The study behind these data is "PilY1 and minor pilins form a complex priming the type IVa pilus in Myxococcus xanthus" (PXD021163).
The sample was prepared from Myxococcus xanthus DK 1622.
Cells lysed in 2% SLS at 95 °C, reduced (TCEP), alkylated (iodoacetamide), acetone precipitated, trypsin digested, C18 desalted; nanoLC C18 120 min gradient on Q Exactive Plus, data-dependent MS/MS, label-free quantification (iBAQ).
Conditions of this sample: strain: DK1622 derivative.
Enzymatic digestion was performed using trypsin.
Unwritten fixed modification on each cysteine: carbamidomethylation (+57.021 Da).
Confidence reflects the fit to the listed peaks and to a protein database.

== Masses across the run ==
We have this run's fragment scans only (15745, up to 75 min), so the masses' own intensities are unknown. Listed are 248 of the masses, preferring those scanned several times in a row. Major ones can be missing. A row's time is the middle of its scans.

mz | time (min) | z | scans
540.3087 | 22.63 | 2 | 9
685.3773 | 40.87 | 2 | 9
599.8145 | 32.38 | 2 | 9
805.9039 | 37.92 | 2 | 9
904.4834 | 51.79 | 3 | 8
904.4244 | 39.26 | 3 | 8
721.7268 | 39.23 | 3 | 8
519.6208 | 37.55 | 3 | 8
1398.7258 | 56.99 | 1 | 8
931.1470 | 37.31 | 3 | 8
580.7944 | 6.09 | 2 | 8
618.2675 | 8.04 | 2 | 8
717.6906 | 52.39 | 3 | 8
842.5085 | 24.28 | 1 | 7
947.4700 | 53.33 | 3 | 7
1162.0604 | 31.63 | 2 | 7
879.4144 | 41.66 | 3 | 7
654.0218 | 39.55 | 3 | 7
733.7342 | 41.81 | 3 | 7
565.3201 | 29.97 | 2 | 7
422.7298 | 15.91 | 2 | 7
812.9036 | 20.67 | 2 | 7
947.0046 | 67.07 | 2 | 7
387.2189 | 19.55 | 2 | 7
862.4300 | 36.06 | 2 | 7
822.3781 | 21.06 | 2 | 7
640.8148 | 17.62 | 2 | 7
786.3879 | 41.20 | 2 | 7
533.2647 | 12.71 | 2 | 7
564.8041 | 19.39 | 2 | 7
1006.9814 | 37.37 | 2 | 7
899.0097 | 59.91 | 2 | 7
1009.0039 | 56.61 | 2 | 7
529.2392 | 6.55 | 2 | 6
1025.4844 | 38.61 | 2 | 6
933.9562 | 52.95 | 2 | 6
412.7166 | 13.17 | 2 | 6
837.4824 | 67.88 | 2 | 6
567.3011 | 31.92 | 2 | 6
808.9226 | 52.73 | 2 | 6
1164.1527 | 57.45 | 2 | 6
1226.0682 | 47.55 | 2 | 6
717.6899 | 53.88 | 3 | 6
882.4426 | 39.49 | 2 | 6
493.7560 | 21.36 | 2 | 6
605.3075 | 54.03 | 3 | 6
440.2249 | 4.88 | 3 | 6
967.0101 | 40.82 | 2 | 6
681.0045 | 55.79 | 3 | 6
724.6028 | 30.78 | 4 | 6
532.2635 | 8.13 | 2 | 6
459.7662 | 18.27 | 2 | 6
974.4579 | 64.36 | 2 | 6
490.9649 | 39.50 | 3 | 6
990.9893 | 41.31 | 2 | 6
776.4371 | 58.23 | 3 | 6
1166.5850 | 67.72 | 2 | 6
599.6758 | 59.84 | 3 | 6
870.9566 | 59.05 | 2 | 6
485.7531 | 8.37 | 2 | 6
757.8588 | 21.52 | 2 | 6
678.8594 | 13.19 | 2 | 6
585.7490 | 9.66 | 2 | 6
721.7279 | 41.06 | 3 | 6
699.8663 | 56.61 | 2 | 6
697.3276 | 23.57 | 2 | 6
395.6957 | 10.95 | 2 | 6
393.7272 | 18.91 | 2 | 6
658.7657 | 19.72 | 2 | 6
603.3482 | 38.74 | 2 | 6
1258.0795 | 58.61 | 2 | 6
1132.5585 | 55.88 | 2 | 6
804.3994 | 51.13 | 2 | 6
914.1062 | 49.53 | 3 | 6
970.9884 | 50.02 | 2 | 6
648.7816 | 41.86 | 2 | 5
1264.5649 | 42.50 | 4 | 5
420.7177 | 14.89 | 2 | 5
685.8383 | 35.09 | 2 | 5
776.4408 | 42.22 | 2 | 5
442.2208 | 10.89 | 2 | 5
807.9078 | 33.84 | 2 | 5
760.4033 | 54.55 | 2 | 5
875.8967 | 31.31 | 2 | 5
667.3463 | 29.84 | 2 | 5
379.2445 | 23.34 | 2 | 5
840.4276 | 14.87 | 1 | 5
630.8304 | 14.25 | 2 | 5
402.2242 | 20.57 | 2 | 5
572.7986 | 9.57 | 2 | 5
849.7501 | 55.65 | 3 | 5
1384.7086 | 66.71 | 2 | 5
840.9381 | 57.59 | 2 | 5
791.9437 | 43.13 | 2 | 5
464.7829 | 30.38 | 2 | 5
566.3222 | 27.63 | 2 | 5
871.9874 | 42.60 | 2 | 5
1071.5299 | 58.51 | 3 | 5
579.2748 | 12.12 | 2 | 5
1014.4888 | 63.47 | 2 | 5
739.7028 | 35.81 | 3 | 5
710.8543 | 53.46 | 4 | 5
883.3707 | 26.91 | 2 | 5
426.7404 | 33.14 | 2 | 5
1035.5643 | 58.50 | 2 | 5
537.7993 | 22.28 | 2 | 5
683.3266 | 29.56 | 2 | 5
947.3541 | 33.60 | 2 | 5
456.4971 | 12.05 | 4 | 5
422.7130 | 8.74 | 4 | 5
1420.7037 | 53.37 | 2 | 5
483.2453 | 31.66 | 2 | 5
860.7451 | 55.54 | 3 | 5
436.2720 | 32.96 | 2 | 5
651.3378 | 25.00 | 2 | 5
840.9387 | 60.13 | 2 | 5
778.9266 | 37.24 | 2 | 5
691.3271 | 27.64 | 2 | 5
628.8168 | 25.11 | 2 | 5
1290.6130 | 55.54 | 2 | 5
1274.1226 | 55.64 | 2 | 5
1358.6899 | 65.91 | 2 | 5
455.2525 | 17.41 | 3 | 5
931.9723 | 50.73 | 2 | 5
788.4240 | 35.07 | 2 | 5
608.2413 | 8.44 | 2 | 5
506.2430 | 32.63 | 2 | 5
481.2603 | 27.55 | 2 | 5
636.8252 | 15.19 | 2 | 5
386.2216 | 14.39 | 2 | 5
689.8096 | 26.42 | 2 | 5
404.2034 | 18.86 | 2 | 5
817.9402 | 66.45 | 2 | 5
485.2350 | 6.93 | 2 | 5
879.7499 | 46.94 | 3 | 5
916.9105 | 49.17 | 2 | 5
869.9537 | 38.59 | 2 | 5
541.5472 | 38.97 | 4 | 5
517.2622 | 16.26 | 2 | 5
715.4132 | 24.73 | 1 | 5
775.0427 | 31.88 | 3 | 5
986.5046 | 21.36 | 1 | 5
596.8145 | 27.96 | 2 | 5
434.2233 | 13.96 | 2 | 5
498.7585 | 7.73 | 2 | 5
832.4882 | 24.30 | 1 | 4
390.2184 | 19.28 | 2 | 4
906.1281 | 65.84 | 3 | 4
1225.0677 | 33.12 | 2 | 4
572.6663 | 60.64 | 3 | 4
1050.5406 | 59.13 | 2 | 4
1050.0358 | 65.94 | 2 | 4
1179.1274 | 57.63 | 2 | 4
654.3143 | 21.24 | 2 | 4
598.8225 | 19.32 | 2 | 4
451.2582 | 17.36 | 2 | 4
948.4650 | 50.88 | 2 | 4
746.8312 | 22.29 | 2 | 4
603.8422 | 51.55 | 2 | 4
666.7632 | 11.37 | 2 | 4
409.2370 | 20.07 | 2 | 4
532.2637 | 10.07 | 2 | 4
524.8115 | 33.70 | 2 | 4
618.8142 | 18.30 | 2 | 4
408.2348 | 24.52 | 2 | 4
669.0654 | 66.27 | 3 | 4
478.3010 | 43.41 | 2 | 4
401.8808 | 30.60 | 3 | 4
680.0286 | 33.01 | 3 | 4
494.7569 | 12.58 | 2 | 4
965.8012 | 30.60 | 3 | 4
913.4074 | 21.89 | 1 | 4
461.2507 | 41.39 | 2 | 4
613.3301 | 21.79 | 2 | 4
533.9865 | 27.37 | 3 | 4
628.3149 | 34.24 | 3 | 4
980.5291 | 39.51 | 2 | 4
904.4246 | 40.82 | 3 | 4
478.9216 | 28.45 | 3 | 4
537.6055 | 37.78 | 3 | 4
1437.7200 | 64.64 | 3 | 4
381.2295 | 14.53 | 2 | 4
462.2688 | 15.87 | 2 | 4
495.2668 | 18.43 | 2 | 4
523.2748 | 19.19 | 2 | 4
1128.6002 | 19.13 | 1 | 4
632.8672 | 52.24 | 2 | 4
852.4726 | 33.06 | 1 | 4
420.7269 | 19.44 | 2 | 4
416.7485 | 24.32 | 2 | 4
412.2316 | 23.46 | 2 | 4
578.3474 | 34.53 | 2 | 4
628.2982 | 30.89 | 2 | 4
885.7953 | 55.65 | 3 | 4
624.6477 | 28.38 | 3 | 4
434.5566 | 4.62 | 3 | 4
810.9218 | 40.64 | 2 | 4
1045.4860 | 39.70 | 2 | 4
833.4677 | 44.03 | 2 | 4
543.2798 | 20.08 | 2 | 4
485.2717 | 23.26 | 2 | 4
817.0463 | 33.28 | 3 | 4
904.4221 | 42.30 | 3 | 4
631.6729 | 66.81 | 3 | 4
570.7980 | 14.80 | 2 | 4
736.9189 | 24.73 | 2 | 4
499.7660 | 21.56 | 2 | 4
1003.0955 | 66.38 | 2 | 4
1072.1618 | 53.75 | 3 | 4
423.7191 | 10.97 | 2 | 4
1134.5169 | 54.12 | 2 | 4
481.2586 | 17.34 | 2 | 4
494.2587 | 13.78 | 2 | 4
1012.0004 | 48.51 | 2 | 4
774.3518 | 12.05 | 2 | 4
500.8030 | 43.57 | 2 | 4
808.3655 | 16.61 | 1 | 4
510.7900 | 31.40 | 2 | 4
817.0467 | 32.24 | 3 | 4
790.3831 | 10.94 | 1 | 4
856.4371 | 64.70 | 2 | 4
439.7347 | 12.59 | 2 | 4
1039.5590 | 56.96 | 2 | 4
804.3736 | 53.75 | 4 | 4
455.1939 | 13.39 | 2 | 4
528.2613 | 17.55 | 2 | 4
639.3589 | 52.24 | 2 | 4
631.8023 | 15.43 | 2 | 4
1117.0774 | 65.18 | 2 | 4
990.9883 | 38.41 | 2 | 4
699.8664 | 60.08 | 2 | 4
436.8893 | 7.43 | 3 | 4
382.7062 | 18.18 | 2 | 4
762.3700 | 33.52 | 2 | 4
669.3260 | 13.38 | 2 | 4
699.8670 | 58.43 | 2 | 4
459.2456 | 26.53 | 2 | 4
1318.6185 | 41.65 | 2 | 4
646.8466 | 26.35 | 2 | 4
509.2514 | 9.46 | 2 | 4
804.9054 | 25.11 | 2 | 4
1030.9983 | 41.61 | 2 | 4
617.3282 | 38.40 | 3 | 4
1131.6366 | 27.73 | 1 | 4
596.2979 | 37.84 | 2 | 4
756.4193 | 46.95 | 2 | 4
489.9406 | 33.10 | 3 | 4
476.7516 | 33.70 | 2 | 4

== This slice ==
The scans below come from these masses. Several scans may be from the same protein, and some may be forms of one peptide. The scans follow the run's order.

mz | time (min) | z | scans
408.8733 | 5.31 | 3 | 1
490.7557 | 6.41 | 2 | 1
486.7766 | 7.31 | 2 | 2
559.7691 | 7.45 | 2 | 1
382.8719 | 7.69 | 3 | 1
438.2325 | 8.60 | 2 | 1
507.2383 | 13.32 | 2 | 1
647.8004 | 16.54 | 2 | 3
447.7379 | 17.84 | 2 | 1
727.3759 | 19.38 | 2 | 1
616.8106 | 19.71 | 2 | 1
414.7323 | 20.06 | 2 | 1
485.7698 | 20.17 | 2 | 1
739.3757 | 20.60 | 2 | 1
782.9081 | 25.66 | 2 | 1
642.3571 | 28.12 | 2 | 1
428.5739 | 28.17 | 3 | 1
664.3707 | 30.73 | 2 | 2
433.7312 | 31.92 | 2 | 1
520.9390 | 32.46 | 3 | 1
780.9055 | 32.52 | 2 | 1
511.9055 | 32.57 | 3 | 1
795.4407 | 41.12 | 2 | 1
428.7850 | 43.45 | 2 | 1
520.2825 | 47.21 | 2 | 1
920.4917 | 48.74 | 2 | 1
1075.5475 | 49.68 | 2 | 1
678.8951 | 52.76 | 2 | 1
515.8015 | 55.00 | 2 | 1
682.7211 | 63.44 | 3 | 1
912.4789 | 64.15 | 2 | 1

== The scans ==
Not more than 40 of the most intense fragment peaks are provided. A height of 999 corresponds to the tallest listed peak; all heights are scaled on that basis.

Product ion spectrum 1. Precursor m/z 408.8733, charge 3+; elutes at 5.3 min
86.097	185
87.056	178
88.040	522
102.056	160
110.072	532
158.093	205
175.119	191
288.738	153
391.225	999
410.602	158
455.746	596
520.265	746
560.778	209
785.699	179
Best hit: NAEEHEALRR
Reliability: strong
From: Endolytic murein transglycosylase (agmT, Q1CXZ8)
What each peak is: 391.225 y6++ | 520.265 y8++ | 455.746 y7++ | 110.072 H immonium | 158.093 a2 | 175.119 y1 | 86.097 L/I immonium | 87.056 a1 | 102.056 E immonium

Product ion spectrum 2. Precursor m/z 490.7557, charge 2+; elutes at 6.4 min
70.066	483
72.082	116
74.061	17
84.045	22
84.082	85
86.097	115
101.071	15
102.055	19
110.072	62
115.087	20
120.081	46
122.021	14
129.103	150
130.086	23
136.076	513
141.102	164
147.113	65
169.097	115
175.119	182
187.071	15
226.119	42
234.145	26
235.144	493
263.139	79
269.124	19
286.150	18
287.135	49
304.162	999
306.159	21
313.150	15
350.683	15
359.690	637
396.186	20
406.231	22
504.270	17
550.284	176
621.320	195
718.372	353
Best hit: YVPAGSTASK
Reliability: very strong
From: Aminopeptidase (MXAN_1197, Q1DD17)
What each peak is: 359.690 y8++ | 136.076 Y immonium | 235.144 a2 | 70.066 P immonium | 718.372 y8 | 621.320 y7 | 550.284 y6 | 141.102 internal PA-CO | 129.103 y1-H2O | 72.082 V immonium | 169.097 internal PA | 84.082 K-NH3 immonium | 263.139 b2 | 147.113 y1 | 226.119 internal PAG | 234.145 y2 | 130.086 y1-NH3 | 406.231 y4 | 74.061 T immonium | 350.683 y8-H2O++ | 313.150 internal PAGS

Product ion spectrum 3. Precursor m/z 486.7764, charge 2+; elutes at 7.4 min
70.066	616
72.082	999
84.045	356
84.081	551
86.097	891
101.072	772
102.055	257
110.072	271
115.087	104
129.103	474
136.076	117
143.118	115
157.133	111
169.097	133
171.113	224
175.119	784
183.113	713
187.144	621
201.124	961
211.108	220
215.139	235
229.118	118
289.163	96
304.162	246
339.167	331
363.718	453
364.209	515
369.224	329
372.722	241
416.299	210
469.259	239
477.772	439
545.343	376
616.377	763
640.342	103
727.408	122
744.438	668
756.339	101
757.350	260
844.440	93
Best hit: EVQAELKR
Reliability: very strong
From: L-glutamate gamma-semialdehyde dehydrogenase (pruA, Q1CZZ5)
What each peak is: 72.082 V immonium | 201.124 a2 | 86.097 L/I immonium | 175.119 y1 | 101.072 Q immonium | 616.377 y5 | 744.438 y6 | 84.081 K-NH3 immonium | 364.209 y6-NH3++ | 363.718 y6-H2O++ | 477.772 precursor-H2O++ | 545.343 y4 | 84.045 E-H2O immonium | 339.167 b3-H2O | 102.055 a1 | 372.722 y6++ | 211.108 b2-H2O | 416.299 y3 | 727.408 y6-NH3 | 229.118 b2

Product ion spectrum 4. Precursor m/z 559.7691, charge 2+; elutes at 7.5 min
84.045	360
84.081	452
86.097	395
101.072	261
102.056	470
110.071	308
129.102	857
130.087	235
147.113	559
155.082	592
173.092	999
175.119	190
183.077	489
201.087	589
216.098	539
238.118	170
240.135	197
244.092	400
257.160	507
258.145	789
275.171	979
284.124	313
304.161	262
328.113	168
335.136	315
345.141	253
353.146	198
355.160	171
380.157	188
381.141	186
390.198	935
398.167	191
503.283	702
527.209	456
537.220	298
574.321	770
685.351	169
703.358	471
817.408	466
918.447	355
Best hit: EATNEALDQK
Reliability: very strong
From: Elongation factor G 1 (fusA1, Q1D9P5)
What each peak is: 173.092 a2 | 275.171 y2 | 390.198 y3 | 129.102 y1-H2O | 258.145 y2-NH3 | 574.321 y5 | 503.283 y4 | 201.087 b2 | 147.113 y1 | 216.098 internal TN | 257.160 y2-H2O | 183.077 b2-H2O | 703.358 y6 | 102.056 a1 | 817.408 y7 | 527.209 b5-H2O | 84.081 K-NH3 immonium | 244.092 internal NE | 86.097 L/I immonium | 84.045 E-H2O immonium | 918.447 y8 | 284.124 b3-H2O | 101.072 Q immonium | 345.141 internal TNE | 130.087 y1-NH3 | 398.167 b4-H2O | 685.351 y6-H2O

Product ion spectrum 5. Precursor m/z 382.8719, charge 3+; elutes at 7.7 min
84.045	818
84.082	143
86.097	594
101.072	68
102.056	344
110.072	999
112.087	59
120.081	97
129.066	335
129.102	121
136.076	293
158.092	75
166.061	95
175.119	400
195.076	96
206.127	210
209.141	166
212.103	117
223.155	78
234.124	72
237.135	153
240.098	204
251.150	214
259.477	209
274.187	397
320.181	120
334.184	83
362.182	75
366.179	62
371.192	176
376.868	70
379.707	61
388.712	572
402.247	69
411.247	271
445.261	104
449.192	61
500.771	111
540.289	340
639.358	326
Best hit: EQLHVEHVR
Reliability: very strong
From: histidine kinase (MXAN_3290, Q1D784)
What each peak is: 110.072 H immonium | 84.045 E-H2O immonium | 86.097 L/I immonium | 388.712 y6++ | 175.119 y1 | 274.187 y2 | 102.056 a1 | 540.289 y4 | 639.358 y5 | 411.247 y3 | 251.150 internal LH | 206.127 y3++ | 259.477 y6+++ | 240.098 b2-H2O | 371.192 b3 | 209.141 internal HV-CO | 237.135 internal HV | 320.181 y5++ | 500.771 y8-NH3++ | 223.155 internal LH-CO | 158.092 y1-NH3 | 376.868 precursor-H2O+++ | 101.072 Q immonium | 366.179 internal HVE | 379.707 y6-H2O++ | 112.087 R-NH3 immonium

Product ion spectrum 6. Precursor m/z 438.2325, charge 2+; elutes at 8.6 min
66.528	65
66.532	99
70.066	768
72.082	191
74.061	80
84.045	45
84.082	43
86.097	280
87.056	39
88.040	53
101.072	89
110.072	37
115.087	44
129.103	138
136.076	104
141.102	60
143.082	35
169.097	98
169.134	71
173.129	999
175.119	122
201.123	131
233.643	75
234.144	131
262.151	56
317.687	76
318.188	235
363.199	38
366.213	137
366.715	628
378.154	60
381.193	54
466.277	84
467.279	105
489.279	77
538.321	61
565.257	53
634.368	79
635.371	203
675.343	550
Best hit: TVGENISR
Reliability: very strong
From: L-glutamate gamma-semialdehyde dehydrogenase (pruA, Q1CZZ5)
What each peak is: 173.129 a2 | 675.343 y6 | 86.097 L/I immonium | 72.082 V immonium | 201.123 b2 | 175.119 y1 | 74.061 a1 | 489.279 y4 | 262.151 y2 | 84.045 E-H2O immonium | 87.056 N immonium

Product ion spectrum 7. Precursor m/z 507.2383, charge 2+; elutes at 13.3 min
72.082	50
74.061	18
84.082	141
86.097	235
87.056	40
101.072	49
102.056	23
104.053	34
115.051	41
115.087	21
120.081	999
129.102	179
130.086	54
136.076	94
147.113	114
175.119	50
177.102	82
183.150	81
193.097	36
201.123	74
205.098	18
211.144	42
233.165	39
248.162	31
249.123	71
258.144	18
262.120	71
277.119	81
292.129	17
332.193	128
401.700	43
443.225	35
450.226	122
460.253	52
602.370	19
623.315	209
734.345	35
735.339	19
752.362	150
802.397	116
Best hit: GGFEYQGQK
Reliability: very strong
From: L-glutamate gamma-semialdehyde dehydrogenase (pruA, Q1CZZ5)
What each peak is: 120.081 F immonium | 623.315 y5 | 129.102 y1-H2O | 752.362 y6 | 84.082 K-NH3 immonium | 332.193 y3 | 147.113 y1 | 136.076 Y immonium | 177.102 internal GF-CO | 277.119 internal FE | 262.120 b3 | 249.123 internal FE-CO | 130.086 y1-NH3 | 460.253 y4 | 101.072 Q immonium | 115.051 b2 | 87.056 a2 | 443.225 y4-NH3 | 734.345 y6-H2O | 102.056 E immonium | 735.339 y6-NH3 | 258.144 y2-NH3 | 205.098 internal GF | 292.129 internal YQ

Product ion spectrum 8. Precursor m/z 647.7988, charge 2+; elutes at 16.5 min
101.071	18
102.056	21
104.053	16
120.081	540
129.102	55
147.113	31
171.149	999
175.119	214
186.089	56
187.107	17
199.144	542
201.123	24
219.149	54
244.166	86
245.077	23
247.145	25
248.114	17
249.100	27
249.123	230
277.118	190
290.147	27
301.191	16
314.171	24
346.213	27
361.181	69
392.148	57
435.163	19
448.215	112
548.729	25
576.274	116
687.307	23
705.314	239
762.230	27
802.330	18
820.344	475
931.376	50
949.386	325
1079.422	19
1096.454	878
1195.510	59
Best hit: VVFEDEQSGER
Reliability: very strong
From: Regulator of nucleoside diphosphate kinase (rnk, Q1D5H4)
What each peak is: 171.149 a2 | 1096.454 y9 | 199.144 b2 | 120.081 F immonium | 820.344 y7 | 949.386 y8 | 705.314 y6 | 249.123 internal FE-CO | 175.119 y1 | 277.118 internal FE | 576.274 y5 | 448.215 y4 | 361.181 y3 | 392.148 internal FED | 219.149 internal VF-CO | 931.376 y8-H2O | 346.213 b3 | 548.729 y9++ | 247.145 internal VF | 245.077 internal ED | 687.307 y6-H2O | 102.056 E immonium | 1079.422 y9-NH3 | 101.071 Q immonium | 802.330 y7-H2O

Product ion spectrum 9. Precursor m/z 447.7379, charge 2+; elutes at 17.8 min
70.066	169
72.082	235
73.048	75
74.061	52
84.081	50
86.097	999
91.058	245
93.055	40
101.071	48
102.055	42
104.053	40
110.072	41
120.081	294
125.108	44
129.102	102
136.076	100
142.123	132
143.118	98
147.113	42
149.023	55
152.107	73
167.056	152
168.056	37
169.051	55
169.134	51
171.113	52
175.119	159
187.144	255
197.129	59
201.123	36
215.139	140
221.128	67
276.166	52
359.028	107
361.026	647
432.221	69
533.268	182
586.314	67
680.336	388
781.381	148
Best hit: LTFTQER
Reliability: very strong
From: Aminopeptidase (MXAN_1197, Q1DD17)
What each peak is: 86.097 L/I immonium | 680.336 y5 | 120.081 F immonium | 187.144 a2 | 533.268 y4 | 175.119 y1 | 781.381 y6 | 215.139 b2 | 432.221 y3 | 197.129 b2-H2O | 74.061 T immonium | 101.071 Q immonium | 102.055 E immonium

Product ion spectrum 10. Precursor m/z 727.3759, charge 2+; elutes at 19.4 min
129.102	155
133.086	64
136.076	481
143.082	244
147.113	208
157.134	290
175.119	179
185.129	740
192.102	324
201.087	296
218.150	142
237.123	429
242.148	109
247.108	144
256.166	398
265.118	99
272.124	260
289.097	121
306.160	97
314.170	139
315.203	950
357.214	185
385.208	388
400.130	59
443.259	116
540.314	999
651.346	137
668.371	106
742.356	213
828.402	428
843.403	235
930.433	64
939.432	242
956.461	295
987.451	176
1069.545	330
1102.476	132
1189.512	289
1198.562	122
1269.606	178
Best hit: IAAELQCQPGAPAK
Reliability: very strong
From: Aminopeptidase (MXAN_1197, Q1DD17)
What each peak is: 540.314 y6 | 315.203 y3 | 185.129 b2 | 828.402 y8 | 256.166 b3 | 385.208 b4 | 1069.545 y10 | 201.087 internal AE | 956.461 y9 | 157.134 a2 | 272.124 internal AAE | 143.082 internal AA | 939.432 y9-NH3 | 147.113 y1 | 357.214 a4 | 129.102 y1-H2O | 218.150 y2 | 314.170 internal AEL | 651.346 y7-NH3 | 289.097 internal QC | 443.259 y5 | 242.148 internal LQ | 668.371 y7

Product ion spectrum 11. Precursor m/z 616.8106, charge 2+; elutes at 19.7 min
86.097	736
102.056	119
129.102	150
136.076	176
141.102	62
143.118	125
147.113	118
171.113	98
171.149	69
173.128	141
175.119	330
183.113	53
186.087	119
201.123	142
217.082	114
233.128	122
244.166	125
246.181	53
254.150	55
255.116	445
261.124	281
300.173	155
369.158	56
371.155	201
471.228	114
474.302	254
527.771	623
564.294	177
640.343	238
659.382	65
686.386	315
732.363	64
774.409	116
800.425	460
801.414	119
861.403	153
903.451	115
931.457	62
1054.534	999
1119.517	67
Best hit: LSEEDGQSVLR
Reliability: very strong
From: histidine kinase (MXAN_3290, Q1D784)
What each peak is: 86.097 L/I immonium | 175.119 y1 | 474.302 y4 | 201.123 b2 | 173.128 a2 | 102.056 E immonium | 774.409 y7 | 903.451 y8 | 1119.517 y10 | 659.382 y6 | 183.113 b2-H2O

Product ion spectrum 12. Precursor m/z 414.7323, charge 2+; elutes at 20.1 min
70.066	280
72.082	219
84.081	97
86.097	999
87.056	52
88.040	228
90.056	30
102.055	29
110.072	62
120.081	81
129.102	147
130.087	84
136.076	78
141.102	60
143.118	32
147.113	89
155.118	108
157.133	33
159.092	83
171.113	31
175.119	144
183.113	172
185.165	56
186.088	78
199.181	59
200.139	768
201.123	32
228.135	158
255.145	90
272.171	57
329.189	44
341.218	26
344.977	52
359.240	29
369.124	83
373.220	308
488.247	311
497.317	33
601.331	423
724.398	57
Best hit: NLIDTPR
Reliability: very strong
From: TonB-dependent receptor (MXAN_6911, Q1CX48)
What each peak is: 86.097 L/I immonium | 200.139 a2 | 601.331 y5 | 488.247 y4 | 373.220 y3 | 70.066 P immonium | 88.040 D immonium | 228.135 b2 | 175.119 y1 | 255.145 y2-NH3 | 272.171 y2 | 87.056 a1 | 341.218 b3

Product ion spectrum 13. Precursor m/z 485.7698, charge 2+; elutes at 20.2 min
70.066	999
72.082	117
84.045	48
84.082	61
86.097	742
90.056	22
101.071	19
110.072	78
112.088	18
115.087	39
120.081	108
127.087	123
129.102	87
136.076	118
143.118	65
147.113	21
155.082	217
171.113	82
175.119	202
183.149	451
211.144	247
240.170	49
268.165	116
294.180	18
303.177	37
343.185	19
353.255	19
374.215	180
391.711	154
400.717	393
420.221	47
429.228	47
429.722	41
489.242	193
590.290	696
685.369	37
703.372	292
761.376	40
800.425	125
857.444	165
Best hit: LGPLTDAQR
Reliability: very strong
From: histidine kinase (MXAN_3290, Q1D784)
What each peak is: 70.066 P immonium | 86.097 L/I immonium | 590.290 y5 | 183.149 internal PL-CO | 400.717 y7++ | 703.372 y6 | 211.144 internal PL | 155.082 internal GP | 175.119 y1 | 489.242 y4 | 374.215 y3 | 857.444 y8 | 391.711 y7-H2O++ | 800.425 y7 | 127.087 internal GP-CO | 268.165 b3 | 171.113 b2 | 143.118 a2 | 240.170 a3 | 84.045 Q-NH3 immonium | 420.221 y8-H2O++ | 429.228 y8++ | 303.177 y2 | 685.369 y6-H2O | 101.071 Q immonium | 343.185 y6-H2O++ | 112.088 R-NH3 immonium

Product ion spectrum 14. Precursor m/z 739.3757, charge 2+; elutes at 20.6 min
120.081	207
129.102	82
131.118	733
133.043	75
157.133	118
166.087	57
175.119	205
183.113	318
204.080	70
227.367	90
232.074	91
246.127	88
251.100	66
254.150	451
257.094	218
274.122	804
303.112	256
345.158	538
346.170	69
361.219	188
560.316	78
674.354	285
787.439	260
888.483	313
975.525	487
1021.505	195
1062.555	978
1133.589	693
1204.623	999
Best hit: LCAASSTLNAQSVR
Reliability: very strong
From: Aminopeptidase (MXAN_1197, Q1DD17)
What each peak is: 1204.623 y12 | 1062.555 y10 | 274.122 b2 | 1133.589 y11 | 345.158 b3 | 975.525 y9 | 888.483 y8 | 674.354 y6 | 787.439 y7 | 303.112 internal CAA | 175.119 y1 | 361.219 y3 | 232.074 internal CA | 246.127 a2 | 560.316 y5 | 133.043 C(cam) immonium | 204.080 internal CA-CO

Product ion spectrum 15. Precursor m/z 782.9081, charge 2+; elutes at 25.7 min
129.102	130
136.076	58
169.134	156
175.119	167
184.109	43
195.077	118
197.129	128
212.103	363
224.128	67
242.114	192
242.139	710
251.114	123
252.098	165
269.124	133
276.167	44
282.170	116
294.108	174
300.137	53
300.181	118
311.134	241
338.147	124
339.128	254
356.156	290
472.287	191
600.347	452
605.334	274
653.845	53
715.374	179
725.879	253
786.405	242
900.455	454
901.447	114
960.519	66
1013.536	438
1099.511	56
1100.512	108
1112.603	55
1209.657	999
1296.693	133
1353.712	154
Best hit: NPGSPVLNADGAPVTR
Reliability: very strong
From: TonB-dependent receptor (MXAN_6911, Q1CX48)
What each peak is: 1209.657 y12 | 900.455 y9 | 600.347 y6 | 1013.536 y10 | 212.103 b2 | 356.156 b4 | 605.334 y12++ | 339.128 b4-NH3 | 725.879 y15++ | 786.405 y8 | 242.114 internal PGS | 472.287 y4 | 715.374 y7 | 175.119 y1 | 252.098 b3-NH3 | 169.134 internal PV-CO | 1353.712 y14 | 269.124 b3 | 1296.693 y13 | 197.129 internal PV | 338.147 b4-H2O | 251.114 b3-H2O | 195.077 b2-NH3 | 1112.603 y11 | 276.167 y2 | 184.109 a2

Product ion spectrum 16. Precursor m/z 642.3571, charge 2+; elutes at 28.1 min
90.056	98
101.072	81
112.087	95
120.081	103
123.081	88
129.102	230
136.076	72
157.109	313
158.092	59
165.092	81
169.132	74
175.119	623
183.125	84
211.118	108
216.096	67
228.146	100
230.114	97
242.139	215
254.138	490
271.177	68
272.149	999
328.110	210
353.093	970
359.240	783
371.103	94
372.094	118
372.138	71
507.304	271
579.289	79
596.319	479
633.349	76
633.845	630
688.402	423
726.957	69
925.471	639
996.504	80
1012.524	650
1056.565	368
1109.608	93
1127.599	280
Best hit: RAPVGDLTDAIR
Reliability: very strong
From: TonB-dependent receptor (MXAN_6911, Q1CX48)
What each peak is: 359.240 y3 | 925.471 b9 | 633.845 precursor-NH3++ | 175.119 y1 | 596.319 b6 | 688.402 y6 | 1056.565 y10 | 157.109 y1-H2O | 1127.599 y11 | 211.118 b2-NH3 | 228.146 b2 | 112.087 R-NH3 immonium | 1109.608 b11 | 996.504 b10 | 579.289 b6-NH3 | 633.349 precursor-H2O++ | 271.177 y2-NH3 | 158.092 y1-NH3

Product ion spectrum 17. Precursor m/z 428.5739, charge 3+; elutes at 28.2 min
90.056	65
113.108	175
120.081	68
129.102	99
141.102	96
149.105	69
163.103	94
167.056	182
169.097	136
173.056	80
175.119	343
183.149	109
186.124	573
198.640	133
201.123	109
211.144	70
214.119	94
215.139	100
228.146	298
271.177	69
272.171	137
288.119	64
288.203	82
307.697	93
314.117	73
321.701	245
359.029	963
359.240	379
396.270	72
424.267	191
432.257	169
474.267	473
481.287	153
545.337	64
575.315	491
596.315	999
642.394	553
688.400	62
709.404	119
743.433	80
The same neutral mass as scan 16, in a different charge state and at about the same time. Shared peaks include scan 16's b2, b6, y1, y3 and y6.
Best hit: RAPVGDLTDAIR
Reliability: very strong
From: TonB-dependent receptor (MXAN_6911, Q1CX48)
What each peak is: 596.315 b6 | 575.315 y5 | 474.267 y4 | 359.240 y3 | 175.119 y1 | 228.146 b2 | 424.267 b4 | 481.287 b5 | 169.097 internal AP | 709.404 b7 | 215.139 internal LT | 141.102 internal AP-CO | 163.103 b3++ | 288.203 y2 | 173.056 internal GD | 396.270 a4 | 271.177 y2-NH3 | 288.119 internal TDA | 688.400 y6

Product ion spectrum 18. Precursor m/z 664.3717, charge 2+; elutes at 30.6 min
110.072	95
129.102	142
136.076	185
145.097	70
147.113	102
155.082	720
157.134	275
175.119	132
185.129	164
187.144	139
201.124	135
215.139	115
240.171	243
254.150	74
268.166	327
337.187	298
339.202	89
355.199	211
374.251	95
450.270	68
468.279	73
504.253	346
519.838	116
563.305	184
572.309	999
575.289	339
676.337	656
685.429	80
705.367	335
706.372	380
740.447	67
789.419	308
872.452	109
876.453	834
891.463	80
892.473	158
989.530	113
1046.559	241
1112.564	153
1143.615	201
Best hit: LAPGISLTAGSQGR
Reliability: very strong
From: TonB-dependent receptor (MXAN_6911, Q1CX48)
What each peak is: 572.309 y12++ | 876.453 y9 | 155.082 internal PG | 676.337 y7 | 504.253 y5 | 575.289 y6 | 268.166 internal PGI | 789.419 y8 | 157.134 a2 | 1046.559 y11 | 355.199 internal PGIS | 1143.615 y12 | 563.305 y12-H2O++ | 185.129 b2 | 187.144 internal LT-CO | 201.124 internal IS | 175.119 y1 | 215.139 internal LT | 989.530 y10 | 339.202 b4 | 468.279 internal PGISL

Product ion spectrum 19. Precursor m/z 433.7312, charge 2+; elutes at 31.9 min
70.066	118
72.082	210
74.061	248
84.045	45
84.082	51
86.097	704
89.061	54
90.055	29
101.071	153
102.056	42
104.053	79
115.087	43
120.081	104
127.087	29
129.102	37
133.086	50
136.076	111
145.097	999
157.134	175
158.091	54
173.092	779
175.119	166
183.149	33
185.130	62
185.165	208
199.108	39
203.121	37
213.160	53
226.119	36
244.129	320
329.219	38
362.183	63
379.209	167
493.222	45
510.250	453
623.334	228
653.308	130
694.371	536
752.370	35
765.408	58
Best hit: TAAIMGFR
Reliability: very strong
From: Elongation factor G 1 (fusA1, Q1D9P5)
What each peak is: 145.097 a2 | 173.092 b2 | 86.097 L/I immonium | 694.371 y6 | 510.250 y4 | 244.129 b3 | 74.061 a1 | 623.334 y5 | 157.134 internal AI-CO | 379.209 y3 | 175.119 y1 | 120.081 F immonium | 104.053 M immonium | 362.183 y3-NH3 | 185.130 internal AI | 765.408 y7 | 158.091 y1-NH3 | 493.222 y4-NH3 | 226.119 b3-H2O

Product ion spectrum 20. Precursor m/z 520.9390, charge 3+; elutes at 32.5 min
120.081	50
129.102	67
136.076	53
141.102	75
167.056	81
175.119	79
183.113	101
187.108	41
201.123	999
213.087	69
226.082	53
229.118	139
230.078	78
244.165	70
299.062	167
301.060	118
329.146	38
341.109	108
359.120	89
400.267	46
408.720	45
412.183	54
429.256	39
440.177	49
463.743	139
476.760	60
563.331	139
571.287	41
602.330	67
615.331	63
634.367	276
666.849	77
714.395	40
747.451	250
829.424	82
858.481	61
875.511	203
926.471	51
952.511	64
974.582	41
Best hit: DLENDVQLAYRPK
Reliability: very strong
From: TonB-dependent receptor (MXAN_6911, Q1CX48)
What each peak is: 201.123 a2 | 634.367 y5 | 747.451 y6 | 875.511 y7 | 563.331 y4 | 229.118 b2 | 341.109 internal END-H2O | 359.120 internal END | 230.078 internal ND | 666.849 y11++ | 244.165 y2 | 129.102 y1-H2O | 602.330 y10++ | 858.481 y7-NH3 | 136.076 Y immonium | 400.267 y3 | 974.582 y8 | 329.146 internal NDV

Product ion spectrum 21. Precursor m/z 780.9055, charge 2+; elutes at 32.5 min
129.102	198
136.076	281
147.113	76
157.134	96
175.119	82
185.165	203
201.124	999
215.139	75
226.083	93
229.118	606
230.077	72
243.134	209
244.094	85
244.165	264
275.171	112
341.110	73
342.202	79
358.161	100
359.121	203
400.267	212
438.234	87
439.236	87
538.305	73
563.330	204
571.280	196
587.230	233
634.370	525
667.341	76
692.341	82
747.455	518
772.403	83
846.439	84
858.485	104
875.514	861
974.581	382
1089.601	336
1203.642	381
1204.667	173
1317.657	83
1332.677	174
The same neutral mass as scan 20, in a different charge state and at about the same time. The peaks in common include that scan's b2, y2, y3, y4, y5, y6, y7 and y8.
Best hit: DLENDVQLAYRPK
Reliability: very strong
From: TonB-dependent receptor (MXAN_6911, Q1CX48)
What each peak is: 201.124 a2 | 875.514 y7 | 229.118 b2 | 634.370 y5 | 747.455 y6 | 974.581 y8 | 1203.642 y10 | 1089.601 y9 | 136.076 Y immonium | 244.165 y2 | 587.230 b5 | 400.267 y3 | 243.134 internal LE | 563.330 y4 | 359.121 internal END | 129.102 y1-H2O | 1332.677 y11 | 858.485 y7-NH3 | 358.161 b3 | 226.083 internal EN-H2O | 244.094 internal EN | 1317.657 b11 | 772.403 precursor-NH3++ | 147.113 y1 | 215.139 internal LE-CO | 341.110 internal END-H2O | 230.077 internal ND

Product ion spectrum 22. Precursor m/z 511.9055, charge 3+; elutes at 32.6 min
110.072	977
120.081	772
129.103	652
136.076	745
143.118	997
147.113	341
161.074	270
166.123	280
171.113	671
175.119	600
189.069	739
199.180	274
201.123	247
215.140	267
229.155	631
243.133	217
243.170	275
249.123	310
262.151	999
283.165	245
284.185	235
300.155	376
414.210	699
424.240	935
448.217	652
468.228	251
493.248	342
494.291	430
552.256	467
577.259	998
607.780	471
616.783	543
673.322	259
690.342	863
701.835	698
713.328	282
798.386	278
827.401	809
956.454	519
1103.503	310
Best hit: MGIEFEHIEGESR
Reliability: very strong
From: Arginine--tRNA ligase (argS, Q1D785)
What each peak is: 262.151 y2 | 577.259 y5 | 143.118 internal GI-CO | 110.072 H immonium | 690.342 y6 | 827.401 y7 | 120.081 F immonium | 189.069 b2 | 701.835 y12++ | 171.113 internal GI | 448.217 y4 | 175.119 y1 | 616.783 y10++ | 956.454 y8 | 607.780 y10-H2O++ | 552.256 y9++ | 300.155 internal GIE | 161.074 a2 | 215.140 internal IE-CO | 673.322 y11++ | 468.228 y12+++ | 243.133 internal IE

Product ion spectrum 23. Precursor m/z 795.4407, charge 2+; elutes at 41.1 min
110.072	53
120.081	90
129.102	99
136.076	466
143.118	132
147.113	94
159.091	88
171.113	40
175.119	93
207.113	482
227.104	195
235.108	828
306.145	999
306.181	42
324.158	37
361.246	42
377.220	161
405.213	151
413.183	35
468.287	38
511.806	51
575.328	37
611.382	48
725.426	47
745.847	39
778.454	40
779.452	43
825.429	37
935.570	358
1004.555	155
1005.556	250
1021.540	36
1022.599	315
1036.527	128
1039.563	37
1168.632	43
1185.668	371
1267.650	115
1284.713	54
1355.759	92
Best hit: AYAVYSPINHLTLK
Reliability: very strong
From: TonB-dependent receptor (MXAN_6911, Q1CX48)
What each peak is: 306.145 b3 | 235.108 b2 | 207.113 a2 | 136.076 Y immonium | 1185.668 y10 | 935.570 y8 | 1022.599 y9 | 1005.556 y9-NH3 | 377.220 a4 | 405.213 b4 | 143.118 internal AV-CO | 129.102 y1-H2O | 147.113 y1 | 1355.759 y12 | 1284.713 y11 | 110.072 H immonium | 511.806 y9++ | 611.382 y5 | 725.426 y6 | 1168.632 y10-NH3 | 361.246 y3 | 171.113 internal AV | 468.287 y8++ | 575.328 internal PINHL

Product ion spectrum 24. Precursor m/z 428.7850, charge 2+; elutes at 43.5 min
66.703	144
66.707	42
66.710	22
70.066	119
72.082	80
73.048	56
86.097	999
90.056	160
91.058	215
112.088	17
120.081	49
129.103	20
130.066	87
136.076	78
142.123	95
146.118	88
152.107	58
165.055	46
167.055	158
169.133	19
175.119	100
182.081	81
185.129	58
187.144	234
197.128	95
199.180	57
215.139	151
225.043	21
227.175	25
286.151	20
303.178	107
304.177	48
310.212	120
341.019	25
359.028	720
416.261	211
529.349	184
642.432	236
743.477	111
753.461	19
Best hit: LTLLLGAR
Reliability: very strong
From: TonB-dependent receptor (MXAN_6911, Q1CX48)
What each peak is: 86.097 L/I immonium | 642.432 y6 | 187.144 a2 | 416.261 y4 | 529.349 y5 | 215.139 b2 | 310.212 b3-H2O | 743.477 y7 | 303.178 y3 | 175.119 y1 | 197.128 b2-H2O | 199.180 internal LL-CO | 227.175 internal LL | 286.151 y3-NH3 | 112.088 R-NH3 immonium

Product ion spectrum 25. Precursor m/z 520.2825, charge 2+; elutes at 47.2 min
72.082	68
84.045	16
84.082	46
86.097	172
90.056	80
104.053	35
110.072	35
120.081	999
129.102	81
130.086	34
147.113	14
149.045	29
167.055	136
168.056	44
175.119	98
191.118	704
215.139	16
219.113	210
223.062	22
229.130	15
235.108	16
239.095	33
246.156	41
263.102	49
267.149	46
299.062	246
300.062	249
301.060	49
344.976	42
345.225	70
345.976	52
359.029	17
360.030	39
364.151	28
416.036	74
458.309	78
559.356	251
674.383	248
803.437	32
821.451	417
Best hit: AFFDTLVAR
Reliability: very strong
From: Aminopeptidase (MXAN_1197, Q1DD17)
What each peak is: 120.081 F immonium | 191.118 a2 | 821.451 y7 | 559.356 y5 | 674.383 y6 | 219.113 b2 | 86.097 L/I immonium | 175.119 y1 | 458.309 y4 | 345.225 y3 | 72.082 V immonium | 263.102 internal FD | 246.156 y2 | 803.437 y7-H2O | 364.151 internal FDT | 215.139 internal TL | 235.108 internal FD-CO | 229.130 y2-NH3

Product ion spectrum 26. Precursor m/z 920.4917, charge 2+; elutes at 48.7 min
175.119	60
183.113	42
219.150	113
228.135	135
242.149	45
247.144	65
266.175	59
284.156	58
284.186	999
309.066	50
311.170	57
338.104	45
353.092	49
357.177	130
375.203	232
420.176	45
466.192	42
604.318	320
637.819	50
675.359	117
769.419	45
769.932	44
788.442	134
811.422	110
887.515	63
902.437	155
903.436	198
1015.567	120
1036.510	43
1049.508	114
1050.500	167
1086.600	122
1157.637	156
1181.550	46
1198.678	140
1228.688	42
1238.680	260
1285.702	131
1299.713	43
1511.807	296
Best hit: VTQPDAAAAQVLAPFQGR
Reliability: very strong
From: 5'-nucleotidase (MXAN_2236, Q1DA66)
What each peak is: 604.318 y5 | 1511.807 y15 | 1157.637 y11 | 788.442 y7 | 1086.600 y10 | 1015.567 y9 | 675.359 y6 | 811.422 y16-H2O++ | 887.515 y8 | 175.119 y1 | 311.170 b3-H2O | 1299.713 y13 | 183.113 b2-H2O | 1228.688 y12

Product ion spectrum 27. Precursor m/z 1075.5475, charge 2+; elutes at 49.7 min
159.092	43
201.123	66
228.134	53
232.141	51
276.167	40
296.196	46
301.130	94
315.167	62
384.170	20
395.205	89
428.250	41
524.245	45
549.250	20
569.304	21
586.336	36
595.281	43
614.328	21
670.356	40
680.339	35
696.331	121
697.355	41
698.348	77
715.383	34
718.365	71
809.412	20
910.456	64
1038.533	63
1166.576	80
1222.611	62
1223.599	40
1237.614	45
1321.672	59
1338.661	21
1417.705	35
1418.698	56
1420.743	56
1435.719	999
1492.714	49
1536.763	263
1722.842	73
Best hit: LSLNWTPTAQQTITAEYGR
Reliability: very strong
From: TonB-dependent receptor (MXAN_6911, Q1CX48)
What each peak is: 1435.719 y13 | 1536.763 y14 | 696.331 y6 | 301.130 internal NW | 395.205 y3 | 1166.576 y10 | 698.348 b6-NH3 | 1722.842 y15 | 718.365 y13++ | 201.123 b2 | 910.456 y8 | 1038.533 y9 | 1222.611 b11-H2O | 315.167 internal SLN | 1418.698 y13-NH3 | 228.134 internal LN | 232.141 y2 | 296.196 b3-H2O | 1237.614 y11 | 524.245 y4 | 595.281 y5 | 159.092 W immonium | 428.250 b4 | 1223.599 b11-NH3 | 586.336 a5 | 1417.705 y13-H2O | 715.383 b6 | 614.328 b5 | 1338.661 y12 | 809.412 y7

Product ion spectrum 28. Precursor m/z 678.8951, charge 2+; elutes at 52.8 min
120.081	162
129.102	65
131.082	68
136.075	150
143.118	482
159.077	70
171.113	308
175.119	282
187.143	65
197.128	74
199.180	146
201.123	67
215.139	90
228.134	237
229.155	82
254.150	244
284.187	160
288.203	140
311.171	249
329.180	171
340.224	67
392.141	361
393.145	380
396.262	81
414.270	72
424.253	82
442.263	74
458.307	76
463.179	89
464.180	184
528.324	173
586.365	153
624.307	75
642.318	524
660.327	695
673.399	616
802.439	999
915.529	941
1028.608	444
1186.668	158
Best hit: GLGTLLESQGLIR
Reliability: very strong
From: Endolytic murein transglycosylase (agmT, Q1CXZ8)
What each peak is: 802.439 y7 | 915.529 y8 | 673.399 y6 | 143.118 a2 | 1028.608 y9 | 171.113 b2 | 175.119 y1 | 311.171 b4-H2O | 228.134 b3 | 329.180 b4 | 1186.668 y11 | 586.365 y5 | 288.203 y2 | 215.139 internal TL | 424.253 b5-H2O | 458.307 y4 | 442.263 b5 | 197.128 internal TL-H2O | 414.270 a5 | 159.077 internal GT | 131.082 internal GT-CO | 187.143 internal TL-CO

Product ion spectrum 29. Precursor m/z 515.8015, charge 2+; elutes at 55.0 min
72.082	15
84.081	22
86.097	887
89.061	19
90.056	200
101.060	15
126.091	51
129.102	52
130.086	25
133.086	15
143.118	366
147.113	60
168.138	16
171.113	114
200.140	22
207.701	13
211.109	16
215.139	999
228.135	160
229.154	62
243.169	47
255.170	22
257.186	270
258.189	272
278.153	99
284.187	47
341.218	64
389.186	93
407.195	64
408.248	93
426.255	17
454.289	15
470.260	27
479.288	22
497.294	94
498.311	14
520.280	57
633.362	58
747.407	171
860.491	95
Best hit: GLINLIEMK
Reliability: very strong
From: Elongation factor G 1 (fusA1, Q1D9P5)
What each peak is: 86.097 L/I immonium | 143.118 a2 | 747.407 y6 | 228.135 internal IN | 171.113 b2 | 278.153 y2 | 860.491 y7 | 389.186 y3-H2O | 341.218 internal LIN | 407.195 y3 | 147.113 y1 | 633.362 y5 | 520.280 y4 | 129.102 y1-H2O | 470.260 internal NLIE | 130.086 y1-NH3 | 84.081 K-NH3 immonium | 200.140 internal IN-CO

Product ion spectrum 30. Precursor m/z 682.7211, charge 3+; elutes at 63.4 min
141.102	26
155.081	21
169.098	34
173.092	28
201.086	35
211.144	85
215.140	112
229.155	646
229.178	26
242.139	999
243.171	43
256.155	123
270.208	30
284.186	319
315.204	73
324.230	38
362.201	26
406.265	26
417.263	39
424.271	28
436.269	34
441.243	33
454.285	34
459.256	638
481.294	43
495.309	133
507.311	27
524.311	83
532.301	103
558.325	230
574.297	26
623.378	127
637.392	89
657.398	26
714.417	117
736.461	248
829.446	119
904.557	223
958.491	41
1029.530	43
Best hit: IPLIAEVPALAEDGVVPGGTK
Reliability: very strong
From: Selenide, water dikinase (selD, Q1DAT6)
What each peak is: 459.256 y5 | 736.461 b7 | 558.325 y6 | 904.557 b9 | 623.378 internal PLIAEV | 829.446 y9 | 714.417 y8 | 637.392 b6 | 211.144 b2 | 524.311 internal PLIAE | 1029.530 y11 | 958.491 y10 | 324.230 b3 | 441.243 y5-H2O | 173.092 y4-NH3++ | 657.398 y7 | 362.201 y4

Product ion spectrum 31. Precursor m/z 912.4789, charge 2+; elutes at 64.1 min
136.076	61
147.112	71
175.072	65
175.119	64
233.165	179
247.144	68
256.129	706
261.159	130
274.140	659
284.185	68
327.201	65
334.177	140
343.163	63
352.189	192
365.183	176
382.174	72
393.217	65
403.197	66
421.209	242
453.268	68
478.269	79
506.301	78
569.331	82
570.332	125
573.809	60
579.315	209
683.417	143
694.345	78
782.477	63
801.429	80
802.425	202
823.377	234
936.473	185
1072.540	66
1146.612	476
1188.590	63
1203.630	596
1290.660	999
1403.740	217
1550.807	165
Best hit: SSVFLSGPLIEDTLSMK
Reliability: very strong
From: TonB-dependent receptor (MXAN_6911, Q1CX48)
What each peak is: 1290.660 y12 | 256.129 b3-H2O | 274.140 b3 | 1203.630 y11 | 1146.612 y10 | 421.209 b4 | 823.377 y7 | 1403.740 y13 | 579.315 y5 | 936.473 y8 | 233.165 internal FL-CO | 365.183 y3 | 1550.807 y14 | 334.177 internal SVF | 261.159 internal FL | 478.269 y4 | 694.345 y6 | 147.112 y1 | 453.268 internal PLIE | 247.144 internal VF | 403.197 b4-H2O | 175.072 b2 | 573.809 y10++

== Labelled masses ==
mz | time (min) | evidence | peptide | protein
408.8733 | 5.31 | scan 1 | NAEEHEALRR | agmT
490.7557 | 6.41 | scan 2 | YVPAGSTASK | Aminopeptidase (Q1DD17)
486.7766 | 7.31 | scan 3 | EVQAELKR | pruA
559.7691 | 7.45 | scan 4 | EATNEALDQK | fusA1
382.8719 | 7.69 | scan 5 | EQLHVEHVR | histidine kinase (Q1D784)
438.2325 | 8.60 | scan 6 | TVGENISR | pruA
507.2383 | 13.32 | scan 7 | GGFEYQGQK | pruA
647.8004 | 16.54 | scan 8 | VVFEDEQSGER | rnk
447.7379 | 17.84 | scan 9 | LTFTQER | Aminopeptidase (Q1DD17)
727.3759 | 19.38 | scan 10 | IAAELQCQPGAPAK | Aminopeptidase (Q1DD17)
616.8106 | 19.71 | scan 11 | LSEEDGQSVLR | histidine kinase (Q1D784)
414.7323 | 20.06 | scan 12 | NLIDTPR | TonB-dependent receptor (Q1CX48)
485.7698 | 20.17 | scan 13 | LGPLTDAQR | histidine kinase (Q1D784)
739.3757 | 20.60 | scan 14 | LCAASSTLNAQSVR | Aminopeptidase (Q1DD17)
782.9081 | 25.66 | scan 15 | NPGSPVLNADGAPVTR | TonB-dependent receptor (Q1CX48)
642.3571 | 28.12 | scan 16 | RAPVGDLTDAIR | TonB-dependent receptor (Q1CX48)
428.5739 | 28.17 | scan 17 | RAPVGDLTDAIR | TonB-dependent receptor (Q1CX48)
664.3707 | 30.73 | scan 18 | LAPGISLTAGSQGR | TonB-dependent receptor (Q1CX48)
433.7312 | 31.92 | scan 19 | TAAIMGFR | fusA1
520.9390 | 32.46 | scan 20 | DLENDVQLAYRPK | TonB-dependent receptor (Q1CX48)
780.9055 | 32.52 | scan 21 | DLENDVQLAYRPK | TonB-dependent receptor (Q1CX48)
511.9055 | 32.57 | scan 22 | MGIEFEHIEGESR | argS
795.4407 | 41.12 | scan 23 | AYAVYSPINHLTLK | TonB-dependent receptor (Q1CX48)
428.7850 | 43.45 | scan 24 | LTLLLGAR | TonB-dependent receptor (Q1CX48)
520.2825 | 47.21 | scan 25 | AFFDTLVAR | Aminopeptidase (Q1DD17)
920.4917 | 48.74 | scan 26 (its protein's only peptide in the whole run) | VTQPDAAAAQVLAPFQGR | 5'-nucleotidase (Q1DA66) (rests on one peptide)
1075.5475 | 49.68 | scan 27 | LSLNWTPTAQQTITAEYGR | TonB-dependent receptor (Q1CX48)
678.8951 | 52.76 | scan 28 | GLGTLLESQGLIR | agmT
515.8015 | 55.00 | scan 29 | GLINLIEMK | fusA1
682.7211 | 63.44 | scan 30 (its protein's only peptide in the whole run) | IPLIAEVPALAEDGVVPGGTK | selD (rests on one peptide)
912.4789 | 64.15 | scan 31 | SSVFLSGPLIEDTLSMK | TonB-dependent receptor (Q1CX48)

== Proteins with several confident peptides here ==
- Scans 1 and 28: 2 peptides of Endolytic murein transglycosylase (agmT, Q1CXZ8). These scans cover residues 54-66 and 325-334 of its 339 residues.
- Scans 2, 9, 10, 14 and 25: 5 peptides of Aminopeptidase (MXAN_1197, Q1DD17). These scans cover residues 489-519, 741-749 and 875-888 of its 901 residues.
- Scans 3, 6 and 7: 3 peptides of L-glutamate gamma-semialdehyde dehydrogenase (pruA, Q1CZZ5). These scans cover residues 28-35, 276-283 and 320-328 of its 551 residues.
- Scans 4, 19 and 29: 3 peptides of Elongation factor G 1 (fusA1, Q1D9P5). These scans cover residues 177-185, 286-295 and 585-592 of its 704 residues.
- Scans 5, 11 and 13: 3 peptides of histidine kinase (MXAN_3290, Q1D784). These scans cover residues 53-61, 193-201 and 455-465 of its 530 residues.
- Scans 12, 15, 16, 17, 18, 20, 21, 23, 24, 27 and 31: 9 peptides of TonB-dependent receptor (MXAN_6911, Q1CX48). These scans cover residues 68-93, 193-209, 225-240, 264-282, 398-405, 420-433, 501-507 and 563-575 of its 664 residues.